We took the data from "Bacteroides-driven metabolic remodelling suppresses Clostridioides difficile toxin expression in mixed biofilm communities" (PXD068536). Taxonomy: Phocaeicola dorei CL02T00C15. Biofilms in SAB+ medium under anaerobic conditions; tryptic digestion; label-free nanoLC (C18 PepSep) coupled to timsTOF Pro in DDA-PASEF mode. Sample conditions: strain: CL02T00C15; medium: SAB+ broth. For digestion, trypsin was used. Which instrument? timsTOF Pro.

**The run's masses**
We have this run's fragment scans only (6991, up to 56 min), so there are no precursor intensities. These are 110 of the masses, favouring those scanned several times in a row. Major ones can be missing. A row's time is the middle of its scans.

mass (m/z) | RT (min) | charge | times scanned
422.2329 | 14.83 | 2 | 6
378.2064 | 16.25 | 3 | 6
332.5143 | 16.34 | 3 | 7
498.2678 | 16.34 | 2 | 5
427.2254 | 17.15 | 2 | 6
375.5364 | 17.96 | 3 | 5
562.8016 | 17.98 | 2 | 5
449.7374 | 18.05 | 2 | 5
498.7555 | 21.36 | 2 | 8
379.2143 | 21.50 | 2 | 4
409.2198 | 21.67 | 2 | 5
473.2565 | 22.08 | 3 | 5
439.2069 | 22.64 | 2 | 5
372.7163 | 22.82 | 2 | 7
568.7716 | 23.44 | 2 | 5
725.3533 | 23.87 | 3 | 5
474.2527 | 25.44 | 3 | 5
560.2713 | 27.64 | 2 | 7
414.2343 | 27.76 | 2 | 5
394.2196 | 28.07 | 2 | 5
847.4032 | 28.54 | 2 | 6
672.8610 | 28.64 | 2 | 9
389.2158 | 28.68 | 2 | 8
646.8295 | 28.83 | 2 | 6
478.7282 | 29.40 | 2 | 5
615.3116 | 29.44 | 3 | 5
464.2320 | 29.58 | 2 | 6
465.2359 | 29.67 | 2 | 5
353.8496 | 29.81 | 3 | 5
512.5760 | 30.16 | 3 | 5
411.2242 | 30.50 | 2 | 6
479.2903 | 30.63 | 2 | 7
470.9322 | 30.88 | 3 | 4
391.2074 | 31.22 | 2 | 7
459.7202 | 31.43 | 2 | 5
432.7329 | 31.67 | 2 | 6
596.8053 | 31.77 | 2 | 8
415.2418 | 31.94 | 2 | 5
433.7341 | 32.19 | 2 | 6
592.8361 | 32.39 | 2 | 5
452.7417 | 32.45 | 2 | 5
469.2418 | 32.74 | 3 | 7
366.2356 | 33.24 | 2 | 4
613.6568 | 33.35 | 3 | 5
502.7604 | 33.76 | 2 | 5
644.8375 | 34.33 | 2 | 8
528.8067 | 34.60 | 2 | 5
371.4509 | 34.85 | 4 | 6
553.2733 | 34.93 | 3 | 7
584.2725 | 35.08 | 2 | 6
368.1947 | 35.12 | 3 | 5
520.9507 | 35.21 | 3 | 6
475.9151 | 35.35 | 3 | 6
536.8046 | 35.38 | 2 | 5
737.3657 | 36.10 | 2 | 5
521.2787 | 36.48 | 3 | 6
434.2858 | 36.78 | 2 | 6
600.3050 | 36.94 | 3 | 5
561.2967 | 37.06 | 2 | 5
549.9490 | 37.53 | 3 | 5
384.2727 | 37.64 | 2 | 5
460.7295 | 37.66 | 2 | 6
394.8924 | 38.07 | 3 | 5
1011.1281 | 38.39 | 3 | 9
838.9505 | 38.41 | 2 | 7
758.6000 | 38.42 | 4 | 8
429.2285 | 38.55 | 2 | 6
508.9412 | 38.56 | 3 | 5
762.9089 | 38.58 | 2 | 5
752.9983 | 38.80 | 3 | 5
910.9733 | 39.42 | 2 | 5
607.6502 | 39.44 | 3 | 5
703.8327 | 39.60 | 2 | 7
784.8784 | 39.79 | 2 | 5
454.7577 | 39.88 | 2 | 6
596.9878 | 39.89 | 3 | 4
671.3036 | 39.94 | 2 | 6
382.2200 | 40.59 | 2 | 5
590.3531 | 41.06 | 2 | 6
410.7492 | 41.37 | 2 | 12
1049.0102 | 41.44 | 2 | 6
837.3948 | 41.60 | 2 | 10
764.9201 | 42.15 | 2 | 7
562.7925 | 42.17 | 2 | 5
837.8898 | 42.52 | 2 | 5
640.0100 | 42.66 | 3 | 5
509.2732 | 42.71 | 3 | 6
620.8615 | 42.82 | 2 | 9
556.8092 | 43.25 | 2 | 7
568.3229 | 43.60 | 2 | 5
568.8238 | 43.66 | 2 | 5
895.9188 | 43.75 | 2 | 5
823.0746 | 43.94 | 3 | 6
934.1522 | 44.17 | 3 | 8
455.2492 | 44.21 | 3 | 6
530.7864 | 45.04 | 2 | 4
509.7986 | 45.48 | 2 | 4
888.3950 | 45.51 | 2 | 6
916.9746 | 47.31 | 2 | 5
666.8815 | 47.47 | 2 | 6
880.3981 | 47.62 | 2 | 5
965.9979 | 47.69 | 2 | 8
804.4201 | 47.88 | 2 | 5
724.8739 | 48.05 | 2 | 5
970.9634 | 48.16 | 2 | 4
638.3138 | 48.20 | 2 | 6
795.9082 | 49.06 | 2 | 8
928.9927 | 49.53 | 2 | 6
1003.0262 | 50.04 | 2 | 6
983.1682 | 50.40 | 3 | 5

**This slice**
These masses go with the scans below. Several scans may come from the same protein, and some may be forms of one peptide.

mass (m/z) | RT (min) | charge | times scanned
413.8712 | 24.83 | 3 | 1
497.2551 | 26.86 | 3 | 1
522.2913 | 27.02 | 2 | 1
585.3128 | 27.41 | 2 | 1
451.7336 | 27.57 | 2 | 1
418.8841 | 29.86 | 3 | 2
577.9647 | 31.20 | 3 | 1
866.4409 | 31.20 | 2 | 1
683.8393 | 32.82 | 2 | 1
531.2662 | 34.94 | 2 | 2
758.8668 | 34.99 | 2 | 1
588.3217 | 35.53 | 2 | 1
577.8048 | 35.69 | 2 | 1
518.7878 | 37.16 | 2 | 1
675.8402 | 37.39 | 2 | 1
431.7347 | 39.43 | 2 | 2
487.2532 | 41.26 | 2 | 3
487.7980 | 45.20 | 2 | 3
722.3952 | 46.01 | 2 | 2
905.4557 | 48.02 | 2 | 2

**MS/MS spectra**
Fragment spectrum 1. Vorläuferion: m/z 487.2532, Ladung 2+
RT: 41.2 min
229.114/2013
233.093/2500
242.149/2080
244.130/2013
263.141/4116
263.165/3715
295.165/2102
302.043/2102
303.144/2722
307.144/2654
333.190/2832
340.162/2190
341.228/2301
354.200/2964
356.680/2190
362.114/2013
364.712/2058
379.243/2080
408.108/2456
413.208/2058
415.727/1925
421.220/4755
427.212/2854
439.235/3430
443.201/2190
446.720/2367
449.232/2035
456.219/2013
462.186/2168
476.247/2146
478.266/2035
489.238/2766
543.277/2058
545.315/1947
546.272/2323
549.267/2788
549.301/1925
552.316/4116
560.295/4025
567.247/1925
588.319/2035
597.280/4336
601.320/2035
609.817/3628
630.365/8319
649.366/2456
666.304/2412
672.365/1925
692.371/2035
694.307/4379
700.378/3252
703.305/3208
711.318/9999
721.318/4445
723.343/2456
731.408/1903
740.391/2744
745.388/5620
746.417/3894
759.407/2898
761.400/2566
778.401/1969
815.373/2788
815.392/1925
Top candidate: DLDPVTWK, probability 90%
Protein: Alpha-glucan family phosphorylase (glgP, A0A076ISK5)
Peak assignments: 333.19 [y2]; 630.37 [y5]; 745.39 [y6]; 229.11 [b2]; 421.22 [y7-NH3²⁺]

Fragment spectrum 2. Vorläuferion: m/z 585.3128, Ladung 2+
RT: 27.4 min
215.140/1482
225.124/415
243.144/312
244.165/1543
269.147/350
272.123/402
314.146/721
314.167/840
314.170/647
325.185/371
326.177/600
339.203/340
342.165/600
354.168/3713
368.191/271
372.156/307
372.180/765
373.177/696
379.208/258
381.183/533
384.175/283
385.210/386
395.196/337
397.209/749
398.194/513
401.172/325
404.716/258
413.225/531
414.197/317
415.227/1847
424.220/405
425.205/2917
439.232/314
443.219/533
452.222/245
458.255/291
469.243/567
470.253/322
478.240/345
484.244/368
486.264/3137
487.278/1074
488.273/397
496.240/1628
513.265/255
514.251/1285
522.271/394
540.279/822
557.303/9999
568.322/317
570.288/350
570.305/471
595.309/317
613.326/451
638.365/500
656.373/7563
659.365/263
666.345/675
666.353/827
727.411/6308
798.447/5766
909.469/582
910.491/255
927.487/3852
Top candidate: ELEAAVAAGNPK, probability 99%
Protein: Acetate kinase (ackA, A0A076IYA6)
Peak assignments: 244.17 [y2]; 415.23 [y4]; 486.26 [y5]; 557.30 [y6]; 656.37 [y7]; 727.41 [y8]; 798.45 [y9]; 927.49 [y10]; 372.18 [b3]; 443.22 [b4]; 514.25 [b5]; 613.33 [b6]; 469.24 [y5-NH3]; 540.28 [y6-NH3]; 909.47 [y10-H2O]; 225.12 [b2-H2O]; 354.17 [b3-H2O]; 425.21 [b4-H2O]; 496.24 [b5-H2O]; 595.31 [b6-H2O]; 666.35 [b7-H2O]; 215.14 [a2]; 272.12 [internal EAA]; 314.15 [internal AAGN]; 314.17 [internal LEA]; 385.21 [internal LEAA]

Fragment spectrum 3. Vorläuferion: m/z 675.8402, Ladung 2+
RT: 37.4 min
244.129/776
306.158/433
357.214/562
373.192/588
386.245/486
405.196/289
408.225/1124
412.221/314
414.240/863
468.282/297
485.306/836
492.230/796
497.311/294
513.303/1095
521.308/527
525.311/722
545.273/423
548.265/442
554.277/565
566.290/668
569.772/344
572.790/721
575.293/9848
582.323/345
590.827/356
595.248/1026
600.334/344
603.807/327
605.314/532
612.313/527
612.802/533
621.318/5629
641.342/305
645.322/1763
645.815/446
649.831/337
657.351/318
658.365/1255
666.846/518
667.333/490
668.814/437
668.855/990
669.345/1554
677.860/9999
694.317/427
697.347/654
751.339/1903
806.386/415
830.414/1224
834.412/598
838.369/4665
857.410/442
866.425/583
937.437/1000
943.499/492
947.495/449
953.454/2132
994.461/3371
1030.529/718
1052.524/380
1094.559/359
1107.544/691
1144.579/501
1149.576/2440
Top candidate: SGVLGVSGVSSDMR, probability 99%
Protein: Acetate kinase (ackA, A0A076IYA6)
Peak assignments: 306.16 [y2]; 595.25 [y5]; 694.32 [y6]; 751.34 [y7]; 838.37 [y8]; 937.44 [y9]; 994.46 [y10]; 1107.54 [y11]; 554.28 [y11²⁺]; 603.81 [y12²⁺]; 244.13 [b3]; 357.21 [b4]; 513.30 [b6]; 600.33 [b7]; 657.35 [b8]; 545.27 [y11-H2O²⁺]; 582.32 [b7-H2O]; 485.31 [a6]

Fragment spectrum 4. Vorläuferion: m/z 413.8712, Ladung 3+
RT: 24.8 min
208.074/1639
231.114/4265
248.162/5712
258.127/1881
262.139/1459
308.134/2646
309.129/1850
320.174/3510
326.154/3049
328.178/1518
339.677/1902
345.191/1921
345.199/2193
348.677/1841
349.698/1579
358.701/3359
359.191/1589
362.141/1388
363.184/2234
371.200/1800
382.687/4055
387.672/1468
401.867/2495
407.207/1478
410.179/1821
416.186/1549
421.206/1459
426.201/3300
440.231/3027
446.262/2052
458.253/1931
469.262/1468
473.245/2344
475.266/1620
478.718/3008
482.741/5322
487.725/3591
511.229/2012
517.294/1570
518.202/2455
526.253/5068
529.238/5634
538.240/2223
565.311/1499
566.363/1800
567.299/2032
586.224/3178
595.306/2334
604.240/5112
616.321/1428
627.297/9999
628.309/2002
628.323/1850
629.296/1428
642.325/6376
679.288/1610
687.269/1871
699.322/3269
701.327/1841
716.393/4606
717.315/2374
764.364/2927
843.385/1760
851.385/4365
Top candidate: QFISHTYDTK, probability 99%
Protein: Lipoprotein (DWW04_02480, A0A0K2HDP7)
Peak assignments: 248.16 [y2]; 363.18 [y3]; 526.25 [y4]; 627.30 [y5]; 764.36 [y6]; 382.69 [y6²⁺]; 851.39 [y7]; 426.20 [y7²⁺]; 482.74 [y8²⁺]; 258.13 [b2-H2O]; 595.31 [b5-H2O]; 348.68 [b6-H2O²⁺]; 487.73 [b8-H2O²⁺]; 538.24 [b9-H2O²⁺]

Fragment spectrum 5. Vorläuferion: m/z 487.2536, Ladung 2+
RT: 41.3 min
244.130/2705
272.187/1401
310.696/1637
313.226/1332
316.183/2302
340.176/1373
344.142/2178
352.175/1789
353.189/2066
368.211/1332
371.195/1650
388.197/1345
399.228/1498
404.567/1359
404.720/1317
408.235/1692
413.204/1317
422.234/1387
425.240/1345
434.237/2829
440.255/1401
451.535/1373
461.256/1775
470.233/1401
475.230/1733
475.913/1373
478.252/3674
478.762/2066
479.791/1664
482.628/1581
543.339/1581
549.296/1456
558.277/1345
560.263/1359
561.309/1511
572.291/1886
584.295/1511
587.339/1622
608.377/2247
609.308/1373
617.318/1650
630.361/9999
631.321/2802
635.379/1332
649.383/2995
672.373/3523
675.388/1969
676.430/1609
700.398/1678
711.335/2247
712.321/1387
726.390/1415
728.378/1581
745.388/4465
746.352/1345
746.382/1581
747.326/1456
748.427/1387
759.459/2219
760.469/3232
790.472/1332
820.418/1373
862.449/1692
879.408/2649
Top candidate: DLDPVTWK, probability 85%
Protein: Alpha-glucan family phosphorylase (glgP, A0A076ISK5)
Peak assignments: 434.24 [y3]; 630.36 [y5]; 745.39 [y6]; 344.14 [b3]; 478.25 [p-H2O²⁺]

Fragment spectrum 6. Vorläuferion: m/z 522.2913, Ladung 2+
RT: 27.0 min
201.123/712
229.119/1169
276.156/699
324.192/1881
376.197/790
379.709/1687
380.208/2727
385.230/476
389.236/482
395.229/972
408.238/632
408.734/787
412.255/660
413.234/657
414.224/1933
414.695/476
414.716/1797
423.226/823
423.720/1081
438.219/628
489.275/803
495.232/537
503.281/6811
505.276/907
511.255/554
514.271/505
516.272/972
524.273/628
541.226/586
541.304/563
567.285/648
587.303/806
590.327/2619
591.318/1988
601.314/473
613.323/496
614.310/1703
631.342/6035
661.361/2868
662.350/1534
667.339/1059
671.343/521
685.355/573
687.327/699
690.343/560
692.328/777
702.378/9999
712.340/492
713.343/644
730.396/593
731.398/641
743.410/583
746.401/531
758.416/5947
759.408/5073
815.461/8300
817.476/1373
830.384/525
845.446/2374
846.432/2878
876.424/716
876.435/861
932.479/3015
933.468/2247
Top candidate: EVLAQGGIEK, probability 99%
Protein: Acetate kinase (ackA, A0A076IYA6)
Peak assignments: 276.16 [y2]; 389.24 [y3]; 503.28 [y5]; 631.34 [y6]; 702.38 [y7]; 815.46 [y8]; 408.24 [y8²⁺]; 229.12 [b2]; 413.23 [b4]; 541.30 [b5]; 613.32 [y6-H2O]; 614.31 [y6-NH3]; 685.36 [y7-NH3]; 324.19 [b3-H2O]; 395.23 [b4-H2O]; 524.27 [b5-NH3]; 201.12 [a2]; 412.26 [internal VLAQ]

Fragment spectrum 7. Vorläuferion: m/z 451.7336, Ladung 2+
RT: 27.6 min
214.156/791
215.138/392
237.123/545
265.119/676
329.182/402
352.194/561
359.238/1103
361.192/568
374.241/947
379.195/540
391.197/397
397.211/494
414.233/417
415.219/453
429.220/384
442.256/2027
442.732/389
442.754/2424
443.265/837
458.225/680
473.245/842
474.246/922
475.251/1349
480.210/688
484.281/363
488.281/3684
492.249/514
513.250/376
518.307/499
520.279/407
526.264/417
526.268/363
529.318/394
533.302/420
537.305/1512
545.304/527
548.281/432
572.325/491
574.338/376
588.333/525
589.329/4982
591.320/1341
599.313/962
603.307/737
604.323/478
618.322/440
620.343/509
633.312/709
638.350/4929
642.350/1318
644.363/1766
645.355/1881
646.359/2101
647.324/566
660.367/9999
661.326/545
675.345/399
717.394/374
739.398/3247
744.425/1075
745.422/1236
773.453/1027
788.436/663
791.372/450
Top candidate: YTTYNLK, probability 99%
Protein: DUF5034 domain-containing protein (DWW04_05280, A0A412ZIW3)
Peak assignments: 374.24 [y3]; 537.31 [y4]; 638.35 [y5]; 739.40 [y6]; 265.12 [b2]; 520.28 [y4-NH3]; 620.34 [y5-H2O]; 361.19 [y6-H2O²⁺]; 237.12 [a2]; 442.73 [p-H2O²⁺]

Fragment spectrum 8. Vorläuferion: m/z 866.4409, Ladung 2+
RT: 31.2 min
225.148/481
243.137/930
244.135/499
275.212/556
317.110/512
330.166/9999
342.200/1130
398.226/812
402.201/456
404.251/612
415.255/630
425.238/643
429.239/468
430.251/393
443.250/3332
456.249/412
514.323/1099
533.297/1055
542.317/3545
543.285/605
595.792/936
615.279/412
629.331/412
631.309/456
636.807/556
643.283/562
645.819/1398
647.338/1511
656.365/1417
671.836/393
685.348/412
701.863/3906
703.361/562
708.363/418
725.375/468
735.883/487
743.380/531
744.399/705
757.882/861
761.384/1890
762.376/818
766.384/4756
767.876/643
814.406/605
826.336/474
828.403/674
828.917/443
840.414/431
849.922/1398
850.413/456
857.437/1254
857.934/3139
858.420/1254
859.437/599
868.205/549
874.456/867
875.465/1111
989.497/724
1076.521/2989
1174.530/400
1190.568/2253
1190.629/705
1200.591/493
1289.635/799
Top candidate: SIEIVNSDINNEEKK, probability 99%
Protein: DUF5034 domain-containing protein (DWW04_05280, A0A412ZIW3)
Peak assignments: 275.21 [y2]; 404.25 [y3]; 533.30 [y4]; 647.34 [y5]; 761.38 [y6]; 874.46 [y7]; 989.50 [y8]; 1076.52 [y9]; 1190.57 [y10]; 595.79 [y10²⁺]; 1289.64 [y11]; 701.86 [y12²⁺]; 766.38 [y13²⁺]; 330.17 [b3]; 443.25 [b4]; 542.32 [b5]; 656.37 [b6]; 858.42 [b8]; 629.33 [y5-H2O]; 636.81 [y11-NH3²⁺]; 757.88 [y13-NH3²⁺]; 814.41 [y14-NH3²⁺]; 425.24 [b4-H2O]; 725.38 [b7-H2O]; 840.41 [b8-H2O]; 415.26 [a4]; 514.32 [a5]; 857.44 [p-H2O²⁺]; 857.93 [p-NH3²⁺]; 317.11 [internal NSD]; 342.20 [internal EIV]; 456.25 [internal EIVN]

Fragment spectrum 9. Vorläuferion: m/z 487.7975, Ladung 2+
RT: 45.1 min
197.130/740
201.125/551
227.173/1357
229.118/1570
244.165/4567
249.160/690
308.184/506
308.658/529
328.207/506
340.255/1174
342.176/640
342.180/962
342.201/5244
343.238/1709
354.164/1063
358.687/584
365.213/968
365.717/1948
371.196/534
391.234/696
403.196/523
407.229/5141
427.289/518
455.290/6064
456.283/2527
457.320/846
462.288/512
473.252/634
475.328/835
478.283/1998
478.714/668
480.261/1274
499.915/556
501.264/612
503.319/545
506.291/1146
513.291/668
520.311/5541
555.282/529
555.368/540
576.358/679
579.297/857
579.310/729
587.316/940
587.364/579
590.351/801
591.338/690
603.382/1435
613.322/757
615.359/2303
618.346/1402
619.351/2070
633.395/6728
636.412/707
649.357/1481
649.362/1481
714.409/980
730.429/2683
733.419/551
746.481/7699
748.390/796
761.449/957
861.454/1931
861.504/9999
Top candidate: IDIILYPK, probability 99%
Protein: Lipoprotein (DWW04_02480, A0A0K2HDP7)
Peak assignments: 244.17 [y2]; 407.23 [y3]; 520.31 [y4]; 633.40 [y5]; 746.48 [y6]; 861.50 [y7]; 229.12 [b2]; 342.20 [b3]; 201.13 [a2]; 227.17 [internal II]; 503.32 [internal IILY]

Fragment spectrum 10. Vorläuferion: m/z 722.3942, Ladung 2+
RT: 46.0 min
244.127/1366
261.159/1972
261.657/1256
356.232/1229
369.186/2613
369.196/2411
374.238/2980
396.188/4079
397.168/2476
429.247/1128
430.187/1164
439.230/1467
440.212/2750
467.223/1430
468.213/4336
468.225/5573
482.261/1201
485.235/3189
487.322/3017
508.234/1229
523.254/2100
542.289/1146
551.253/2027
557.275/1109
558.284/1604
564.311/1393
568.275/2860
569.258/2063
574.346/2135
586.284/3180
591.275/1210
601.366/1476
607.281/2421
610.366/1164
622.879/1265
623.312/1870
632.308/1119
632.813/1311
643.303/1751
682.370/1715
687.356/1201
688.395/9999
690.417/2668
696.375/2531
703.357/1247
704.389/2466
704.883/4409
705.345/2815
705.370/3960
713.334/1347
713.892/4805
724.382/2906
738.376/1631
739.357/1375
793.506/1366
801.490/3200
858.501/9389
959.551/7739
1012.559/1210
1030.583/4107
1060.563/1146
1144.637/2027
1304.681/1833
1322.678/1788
Top candidate: EGLNATGISNLLNK, probability 99%
Protein: Acetate kinase (ackA, A0A076IYA6)
Peak assignments: 261.16 [y2]; 374.24 [y3]; 487.32 [y4]; 601.37 [y5]; 688.40 [y6]; 801.49 [y7]; 858.50 [y8]; 959.55 [y9]; 1030.58 [y10]; 1144.64 [y11]; 485.24 [b5]; 586.28 [b6]; 643.30 [b7]; 244.13 [y2-NH3]; 564.31 [y11-NH3²⁺]; 396.19 [b4-H2O]; 397.17 [b4-NH3]; 467.22 [b5-H2O]; 468.21 [b5-NH3]; 568.28 [b6-H2O]; 569.26 [b6-NH3]; 738.38 [b8-H2O]; 739.36 [b8-NH3]; 558.28 [a6]

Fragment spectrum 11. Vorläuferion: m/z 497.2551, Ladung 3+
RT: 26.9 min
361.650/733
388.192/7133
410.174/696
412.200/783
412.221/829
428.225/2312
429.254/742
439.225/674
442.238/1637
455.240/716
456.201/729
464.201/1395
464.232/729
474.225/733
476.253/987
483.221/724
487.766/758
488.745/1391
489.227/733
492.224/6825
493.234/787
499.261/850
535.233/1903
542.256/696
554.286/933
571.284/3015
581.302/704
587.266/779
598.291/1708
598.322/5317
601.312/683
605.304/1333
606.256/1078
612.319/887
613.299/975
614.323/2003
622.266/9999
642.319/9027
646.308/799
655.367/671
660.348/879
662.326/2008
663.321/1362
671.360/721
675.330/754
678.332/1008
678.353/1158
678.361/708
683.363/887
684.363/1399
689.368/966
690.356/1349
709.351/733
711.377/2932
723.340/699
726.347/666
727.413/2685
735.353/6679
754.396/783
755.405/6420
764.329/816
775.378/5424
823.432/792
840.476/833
Top candidate: VRGEEAIISADDSK, probability 99%
Protein: Acetate kinase (ackA, A0A076IYA6)
Peak assignments: 464.20 [y4]; 535.23 [y5]; 622.27 [y6]; 735.35 [y7]; 412.20 [y12³⁺]; 464.23 [y13³⁺]; 442.24 [b4]; 571.28 [b5]; 642.32 [b6]; 755.41 [b7]; 663.32 [b13-H2O²⁺]; 614.32 [a6]; 727.41 [a7]

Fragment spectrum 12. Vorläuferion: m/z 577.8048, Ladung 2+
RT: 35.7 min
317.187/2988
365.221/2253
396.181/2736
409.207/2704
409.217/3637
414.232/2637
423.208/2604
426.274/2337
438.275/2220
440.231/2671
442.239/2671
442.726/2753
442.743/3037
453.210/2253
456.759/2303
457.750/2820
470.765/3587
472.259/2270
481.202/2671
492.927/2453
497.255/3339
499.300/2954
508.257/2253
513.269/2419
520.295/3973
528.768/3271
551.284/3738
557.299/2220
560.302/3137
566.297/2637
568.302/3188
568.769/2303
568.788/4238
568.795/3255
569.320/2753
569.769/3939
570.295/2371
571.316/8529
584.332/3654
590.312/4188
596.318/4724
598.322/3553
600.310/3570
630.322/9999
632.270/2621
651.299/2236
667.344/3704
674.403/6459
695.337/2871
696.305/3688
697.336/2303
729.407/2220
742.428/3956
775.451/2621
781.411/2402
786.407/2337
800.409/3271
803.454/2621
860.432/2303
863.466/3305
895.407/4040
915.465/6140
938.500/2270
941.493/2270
Top candidate: DVHTLEEAIK, probability 99%
Protein: NADP-dependent malic enzyme (FSA04_04370, A0A5C6KS76)
Peak assignments: 803.45 [y7]; 470.77 [y8²⁺]; 520.30 [y9²⁺]; 453.21 [b4]; 566.30 [b5]; 695.34 [b6]; 895.41 [b8]; 571.32 [y5-H2O]; 667.34 [a6]; 568.80 [p-H2O²⁺]

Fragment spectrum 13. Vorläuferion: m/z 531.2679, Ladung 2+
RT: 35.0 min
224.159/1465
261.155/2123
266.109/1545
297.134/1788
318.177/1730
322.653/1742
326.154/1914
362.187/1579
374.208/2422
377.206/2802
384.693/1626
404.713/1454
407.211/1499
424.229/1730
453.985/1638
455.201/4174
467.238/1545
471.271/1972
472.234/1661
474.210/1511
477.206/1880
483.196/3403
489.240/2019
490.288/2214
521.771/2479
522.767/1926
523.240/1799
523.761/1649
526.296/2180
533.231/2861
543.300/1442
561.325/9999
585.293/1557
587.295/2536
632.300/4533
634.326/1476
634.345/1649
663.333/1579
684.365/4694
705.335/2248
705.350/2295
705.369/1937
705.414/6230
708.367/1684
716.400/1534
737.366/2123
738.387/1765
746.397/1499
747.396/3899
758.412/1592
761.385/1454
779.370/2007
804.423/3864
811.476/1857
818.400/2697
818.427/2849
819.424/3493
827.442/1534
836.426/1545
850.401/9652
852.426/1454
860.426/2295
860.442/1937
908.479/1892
Top candidate: EGAGWALTEK, probability 99%
Protein: Alpha-glucan family phosphorylase (glgP, A0A076ISK5)
Peak assignments: 377.21 [y3]; 490.29 [y4]; 561.33 [y5]; 747.40 [y6]; 374.21 [y6²⁺]; 804.42 [y7]; 483.20 [b5-H2O]

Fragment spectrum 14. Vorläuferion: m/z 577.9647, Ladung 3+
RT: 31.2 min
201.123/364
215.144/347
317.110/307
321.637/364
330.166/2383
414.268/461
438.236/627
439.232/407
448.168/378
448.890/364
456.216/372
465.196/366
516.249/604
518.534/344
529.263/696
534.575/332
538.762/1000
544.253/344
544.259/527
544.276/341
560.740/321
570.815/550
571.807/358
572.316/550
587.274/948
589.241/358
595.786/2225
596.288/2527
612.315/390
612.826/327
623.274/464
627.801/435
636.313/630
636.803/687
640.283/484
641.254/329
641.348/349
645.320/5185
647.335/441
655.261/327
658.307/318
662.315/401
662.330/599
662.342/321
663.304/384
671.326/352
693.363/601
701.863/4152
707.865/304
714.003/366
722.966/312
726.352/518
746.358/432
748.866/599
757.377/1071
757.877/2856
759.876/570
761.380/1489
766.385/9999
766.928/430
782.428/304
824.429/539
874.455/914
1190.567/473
Same neutral mass as scan 8, at another charge and at about the same time. Recurring here: that scan's b3, y5, y6, y7, y10, y10²⁺, y12²⁺ and y13²⁺.
Top candidate: SIEIVNSDINNEEKK, probability 99%
Protein: DUF5034 domain-containing protein (DWW04_05280, A0A412ZIW3)
Peak assignments: 647.34 [y5]; 761.38 [y6]; 874.46 [y7]; 538.76 [y9²⁺]; 1190.57 [y10]; 595.79 [y10²⁺]; 645.32 [y11²⁺]; 701.86 [y12²⁺]; 766.39 [y13²⁺]; 201.12 [b2]; 330.17 [b3]; 587.27 [y10-NH3²⁺]; 636.31 [y11-H2O²⁺]; 636.80 [y11-NH3²⁺]; 757.38 [y13-H2O²⁺]; 757.88 [y13-NH3²⁺]; 317.11 [internal NSD]; 596.29 [y10²⁺+i]

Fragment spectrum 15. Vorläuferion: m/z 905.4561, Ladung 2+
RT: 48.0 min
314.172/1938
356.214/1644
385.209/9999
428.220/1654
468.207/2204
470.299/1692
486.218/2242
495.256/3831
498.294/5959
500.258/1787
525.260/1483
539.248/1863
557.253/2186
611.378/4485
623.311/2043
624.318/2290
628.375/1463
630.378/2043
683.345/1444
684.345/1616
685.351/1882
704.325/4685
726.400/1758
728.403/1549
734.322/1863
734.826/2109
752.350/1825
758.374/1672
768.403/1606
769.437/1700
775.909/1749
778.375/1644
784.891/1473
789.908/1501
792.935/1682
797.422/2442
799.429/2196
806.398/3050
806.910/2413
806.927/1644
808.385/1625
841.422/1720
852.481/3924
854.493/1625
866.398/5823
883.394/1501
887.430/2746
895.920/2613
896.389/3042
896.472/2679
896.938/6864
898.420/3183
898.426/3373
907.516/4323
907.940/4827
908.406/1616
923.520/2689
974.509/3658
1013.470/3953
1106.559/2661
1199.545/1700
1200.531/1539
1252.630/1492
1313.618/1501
Top candidate: LAAEIIDAFNEQGGAYK, probability 99%
Protein: Small ribosomal subunit protein uS7 (rpsG, A0A076IUG9)
Peak assignments: 495.26 [y5]; 623.31 [y6]; 752.35 [y7]; 866.40 [y8]; 1013.47 [y9]; 1199.55 [y11]; 385.21 [b4]; 498.29 [b5]; 611.38 [b6]; 726.40 [b7]; 470.30 [a5]; 896.94 [p-NH3²⁺]; 314.17 [internal AEI]
Probable second peptide in the scan: ELNEAFMSDAALQIEK [z=2] - 486.22 [b4]; 557.25 [b5]; 630.38 [y5]; 704.33 [b6]; 974.51 [y9]; 1252.63 [y11]

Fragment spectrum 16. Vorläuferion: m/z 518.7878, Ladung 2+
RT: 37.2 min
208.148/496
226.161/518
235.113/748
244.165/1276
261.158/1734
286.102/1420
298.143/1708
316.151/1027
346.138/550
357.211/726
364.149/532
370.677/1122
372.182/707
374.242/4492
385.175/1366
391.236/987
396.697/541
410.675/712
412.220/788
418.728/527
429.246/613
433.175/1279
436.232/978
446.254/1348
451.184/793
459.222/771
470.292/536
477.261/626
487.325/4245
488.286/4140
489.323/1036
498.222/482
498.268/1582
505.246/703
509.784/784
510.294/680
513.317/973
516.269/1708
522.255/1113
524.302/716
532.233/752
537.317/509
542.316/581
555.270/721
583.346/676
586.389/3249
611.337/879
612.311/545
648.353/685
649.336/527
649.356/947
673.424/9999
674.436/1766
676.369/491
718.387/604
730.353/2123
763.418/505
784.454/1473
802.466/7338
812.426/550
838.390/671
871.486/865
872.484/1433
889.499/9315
Top candidate: FSESVLLNK, probability 99%
Protein: Acetate kinase (ackA, A0A076IYA6)
Peak assignments: 261.16 [y2]; 374.24 [y3]; 487.33 [y4]; 244.17 [y4²⁺]; 586.39 [y5]; 673.42 [y6]; 802.47 [y7]; 889.50 [y8]; 364.15 [b3]; 451.18 [b4]; 357.21 [y3-NH3]; 470.29 [y4-NH3]; 784.45 [y7-H2O]; 871.49 [y8-H2O]; 872.48 [y8-NH3]; 346.14 [b3-H2O]; 433.18 [b4-H2O]; 532.23 [b5-H2O]; 509.78 [p-H2O²⁺]; 316.15 [internal ESV]

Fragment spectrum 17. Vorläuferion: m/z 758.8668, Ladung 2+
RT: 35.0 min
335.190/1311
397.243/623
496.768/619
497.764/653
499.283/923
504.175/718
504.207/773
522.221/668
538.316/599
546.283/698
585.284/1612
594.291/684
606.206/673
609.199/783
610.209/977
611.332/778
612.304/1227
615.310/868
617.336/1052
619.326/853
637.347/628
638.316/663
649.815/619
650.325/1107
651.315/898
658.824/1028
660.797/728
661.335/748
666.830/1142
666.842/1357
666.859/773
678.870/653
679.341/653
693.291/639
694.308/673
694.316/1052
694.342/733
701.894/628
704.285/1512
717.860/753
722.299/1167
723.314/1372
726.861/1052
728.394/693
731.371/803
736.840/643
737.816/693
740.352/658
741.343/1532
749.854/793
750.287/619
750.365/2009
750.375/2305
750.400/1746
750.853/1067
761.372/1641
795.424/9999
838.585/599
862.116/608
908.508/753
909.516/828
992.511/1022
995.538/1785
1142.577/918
Top candidate: AESSM[Oxidation]SLPLSYTSK, probability 99%
Protein: DUF5034 domain-containing protein (DWW04_05280, A0A412ZIW3)
Peak assignments: 335.19 [y3]; 585.28 [y5]; 795.42 [y7]; 908.51 [y8]; 995.54 [y9]; 1142.58 [y10]; 615.31 [y11²⁺]; 658.82 [y12²⁺]; 722.30 [b7]; 649.82 [y12-H2O²⁺]; 504.18 [b5-H2O]; 704.29 [b7-H2O]; 694.31 [a7]; 726.86 [p-CH4SO²⁺]; 749.85 [p-H2O²⁺]; 909.52 [y8+i]

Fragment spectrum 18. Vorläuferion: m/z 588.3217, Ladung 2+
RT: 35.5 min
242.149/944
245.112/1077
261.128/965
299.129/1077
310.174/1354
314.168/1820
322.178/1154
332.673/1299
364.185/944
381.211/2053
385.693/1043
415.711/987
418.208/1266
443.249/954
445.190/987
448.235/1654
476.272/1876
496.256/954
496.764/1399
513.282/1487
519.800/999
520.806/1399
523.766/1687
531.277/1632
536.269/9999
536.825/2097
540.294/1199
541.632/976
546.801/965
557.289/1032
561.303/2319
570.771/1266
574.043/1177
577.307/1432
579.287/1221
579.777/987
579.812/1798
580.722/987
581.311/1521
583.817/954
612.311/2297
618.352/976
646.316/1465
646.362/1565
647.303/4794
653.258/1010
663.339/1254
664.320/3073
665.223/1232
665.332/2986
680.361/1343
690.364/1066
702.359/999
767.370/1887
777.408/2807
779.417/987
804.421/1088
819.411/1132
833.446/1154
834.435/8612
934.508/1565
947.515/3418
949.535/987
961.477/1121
Top candidate: EVIGIQPEYK, probability 99%
Protein: NADP-dependent malic enzyme (FSA04_04370, A0A5C6KS76)
Peak assignments: 310.17 [y2]; 536.27 [y4]; 664.32 [y5]; 332.67 [y5²⁺]; 777.41 [y6]; 834.44 [y7]; 947.52 [y8]; 646.32 [y5-H2O]; 647.30 [y5-NH3]; 381.21 [b4-H2O]; 579.81 [p-NH3²⁺]

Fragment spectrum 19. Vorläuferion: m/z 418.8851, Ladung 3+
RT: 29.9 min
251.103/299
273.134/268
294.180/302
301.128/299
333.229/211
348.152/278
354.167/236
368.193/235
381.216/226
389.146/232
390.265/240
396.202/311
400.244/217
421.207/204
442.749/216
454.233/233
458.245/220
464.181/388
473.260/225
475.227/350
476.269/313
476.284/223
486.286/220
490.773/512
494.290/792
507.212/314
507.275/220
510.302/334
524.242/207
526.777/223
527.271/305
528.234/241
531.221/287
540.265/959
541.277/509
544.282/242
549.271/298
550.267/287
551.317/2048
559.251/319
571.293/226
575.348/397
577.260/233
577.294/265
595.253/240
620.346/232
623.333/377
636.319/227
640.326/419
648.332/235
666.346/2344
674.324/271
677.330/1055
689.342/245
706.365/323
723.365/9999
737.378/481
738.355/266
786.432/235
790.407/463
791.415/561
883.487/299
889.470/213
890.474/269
Top candidate: TTYVLHYTEK, probability 90%
Protein: DUF5034 domain-containing protein (DWW04_05280, A0A412ZIW3)
Peak assignments: 540.27 [y4]; 677.33 [y5]; 790.41 [y6]; 889.47 [y7]; 526.78 [y8²⁺]; 577.29 [y9²⁺]; 348.15 [b3-H2O]

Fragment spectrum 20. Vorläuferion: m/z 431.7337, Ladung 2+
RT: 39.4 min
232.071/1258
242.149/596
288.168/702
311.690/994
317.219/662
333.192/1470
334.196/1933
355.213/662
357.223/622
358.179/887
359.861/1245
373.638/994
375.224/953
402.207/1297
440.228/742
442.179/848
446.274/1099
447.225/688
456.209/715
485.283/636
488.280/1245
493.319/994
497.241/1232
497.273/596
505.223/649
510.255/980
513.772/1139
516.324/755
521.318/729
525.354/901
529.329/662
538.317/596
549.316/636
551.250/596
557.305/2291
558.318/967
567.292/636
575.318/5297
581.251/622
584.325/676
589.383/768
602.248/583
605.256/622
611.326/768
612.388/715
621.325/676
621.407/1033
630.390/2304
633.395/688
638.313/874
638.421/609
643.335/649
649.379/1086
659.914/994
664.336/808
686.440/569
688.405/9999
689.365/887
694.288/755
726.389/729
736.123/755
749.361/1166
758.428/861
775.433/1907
Top candidate: SSLEIWK, probability 90%
Protein: Small ribosomal subunit protein uS7 (rpsG, A0A076IUG9)
Peak assignments: 333.19 [y2]; 446.27 [y3]; 575.32 [y4]; 288.17 [y4²⁺]; 688.41 [y5]; 775.43 [y6]; 557.31 [y4-H2O]

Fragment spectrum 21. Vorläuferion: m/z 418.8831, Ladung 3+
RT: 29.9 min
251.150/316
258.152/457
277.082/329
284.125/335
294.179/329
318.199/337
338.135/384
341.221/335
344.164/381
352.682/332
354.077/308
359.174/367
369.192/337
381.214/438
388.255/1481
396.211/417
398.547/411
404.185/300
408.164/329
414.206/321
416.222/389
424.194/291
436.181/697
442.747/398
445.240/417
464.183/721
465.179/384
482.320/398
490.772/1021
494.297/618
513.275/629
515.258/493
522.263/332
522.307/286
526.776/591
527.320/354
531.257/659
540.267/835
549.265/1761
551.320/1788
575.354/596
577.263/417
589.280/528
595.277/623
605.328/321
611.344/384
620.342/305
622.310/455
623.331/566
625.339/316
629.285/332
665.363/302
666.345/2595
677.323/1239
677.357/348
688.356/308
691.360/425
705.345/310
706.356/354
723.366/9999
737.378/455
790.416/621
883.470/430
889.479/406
Same precursor as scan 19 and at about the same time. Recurring here: that scan's y4, y5, y6, y7 and y8²⁺.
Top candidate: TTYVLHYTEK, probability 90%
Protein: DUF5034 domain-containing protein (DWW04_05280, A0A412ZIW3)
Peak assignments: 540.27 [y4]; 677.32 [y5]; 790.42 [y6]; 889.48 [y7]; 445.24 [y7²⁺]; 526.78 [y8²⁺]; 522.26 [y4-H2O]

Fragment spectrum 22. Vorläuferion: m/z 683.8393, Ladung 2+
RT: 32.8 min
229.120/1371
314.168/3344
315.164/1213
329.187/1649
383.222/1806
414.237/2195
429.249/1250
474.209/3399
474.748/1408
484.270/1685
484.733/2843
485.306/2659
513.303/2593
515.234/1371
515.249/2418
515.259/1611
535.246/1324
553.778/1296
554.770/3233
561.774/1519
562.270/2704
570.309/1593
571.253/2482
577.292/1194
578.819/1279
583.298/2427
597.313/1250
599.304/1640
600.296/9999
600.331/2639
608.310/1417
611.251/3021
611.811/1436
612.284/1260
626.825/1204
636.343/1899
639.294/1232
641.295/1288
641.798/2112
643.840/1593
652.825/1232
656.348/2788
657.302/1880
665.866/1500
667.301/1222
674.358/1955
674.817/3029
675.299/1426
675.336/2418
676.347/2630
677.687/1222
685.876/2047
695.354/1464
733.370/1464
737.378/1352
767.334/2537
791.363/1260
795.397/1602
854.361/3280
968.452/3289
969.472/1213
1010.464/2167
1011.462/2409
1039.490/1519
Relative to scan 3, this peptide measures about 16.00 Da heavier. Shared peaks include that scan's b6 and b7. Shifted by that mass, divided by the ion's charge: scan 3's y5 to 611.25, y7 to 767.33, y8 to 854.36, y10 to 1010.46, y11²⁺ to 562.27.
Top candidate: SGVLGVSGVSSDM[Oxidation]R, probability 99%
Protein: Acetate kinase (ackA, A0A076IYA6)
Peak assignments: 611.25 [y5]; 767.33 [y7]; 854.36 [y8]; 1010.46 [y10]; 562.27 [y11²⁺]; 611.81 [y12²⁺]; 414.24 [b5]; 513.30 [b6]; 600.33 [b7]; 485.31 [a6]; 674.82 [p-H2O²⁺]; 1011.46 [y10+i]

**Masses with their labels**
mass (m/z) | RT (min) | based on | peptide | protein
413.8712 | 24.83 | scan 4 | QFISHTYDTK | Lipoprotein (A0A0K2HDP7)
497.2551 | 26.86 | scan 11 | VRGEEAIISADDSK | ackA
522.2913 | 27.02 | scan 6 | EVLAQGGIEK | ackA
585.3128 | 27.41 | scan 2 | ELEAAVAAGNPK | ackA
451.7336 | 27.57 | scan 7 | YTTYNLK | DUF5034 domain-containing protein (A0A412ZIW3)
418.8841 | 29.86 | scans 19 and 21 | TTYVLHYTEK | DUF5034 domain-containing protein (A0A412ZIW3)
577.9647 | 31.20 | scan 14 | SIEIVNSDINNEEKK | DUF5034 domain-containing protein (A0A412ZIW3)
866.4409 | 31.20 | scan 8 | SIEIVNSDINNEEKK | DUF5034 domain-containing protein (A0A412ZIW3)
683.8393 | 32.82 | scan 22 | SGVLGVSGVSSDM[Oxidation]R | ackA
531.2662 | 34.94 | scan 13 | EGAGWALTEK | glgP
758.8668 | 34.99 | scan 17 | AESSM[Oxidation]SLPLSYTSK | DUF5034 domain-containing protein (A0A412ZIW3)
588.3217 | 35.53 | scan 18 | EVIGIQPEYK | NADP-dependent malic enzyme (A0A5C6KS76)
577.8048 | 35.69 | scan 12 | DVHTLEEAIK | NADP-dependent malic enzyme (A0A5C6KS76)
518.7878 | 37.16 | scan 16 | FSESVLLNK | ackA
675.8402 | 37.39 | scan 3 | SGVLGVSGVSSDMR | ackA
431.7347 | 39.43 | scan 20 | SSLEIWK | rpsG
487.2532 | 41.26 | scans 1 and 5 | DLDPVTWK | glgP
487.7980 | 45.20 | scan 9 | IDIILYPK | Lipoprotein (A0A0K2HDP7)
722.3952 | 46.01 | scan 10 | EGLNATGISNLLNK | ackA
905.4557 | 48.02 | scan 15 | LAAEIIDAFNEQGGAYK | rpsG

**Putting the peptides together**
- Scans 1, 5 and 13: 2 peptides of Alpha-glucan family phosphorylase (glgP, A0A076ISK5). These scans cover residues 50-57 and 630-639 of its 854 residues.
- Scans 2, 3, 6, 10, 11, 16 and 22: 6 peptides of Acetate kinase (ackA, A0A076IYA6). These scans cover residues 24-33, 99-107, 257-270, 272-297 and 361-374 of its 398 residues.
- Scans 4 and 9: 2 peptides of Lipoprotein (DWW04_02480, A0A0K2HDP7). These scans cover residues 36-45 and 96-103 of its 135 residues.
- Scans 7, 8, 14, 17, 19 and 21: 4 peptides of DUF5034 domain-containing protein (DWW04_05280, A0A412ZIW3). These scans cover residues 93-116 and 149-170 of its 182 residues.
- Scans 12 and 18: 2 peptides of NADP-dependent malic enzyme (FSA04_04370, A0A5C6KS76). These scans cover residues 245-254 and 567-576 of its 761 residues.
- Scans 15 and 20: 2 peptides of Small ribosomal subunit protein uS7 (rpsG, A0A076IUG9). These scans cover residues 59-65 and 122-138 of its 158 residues.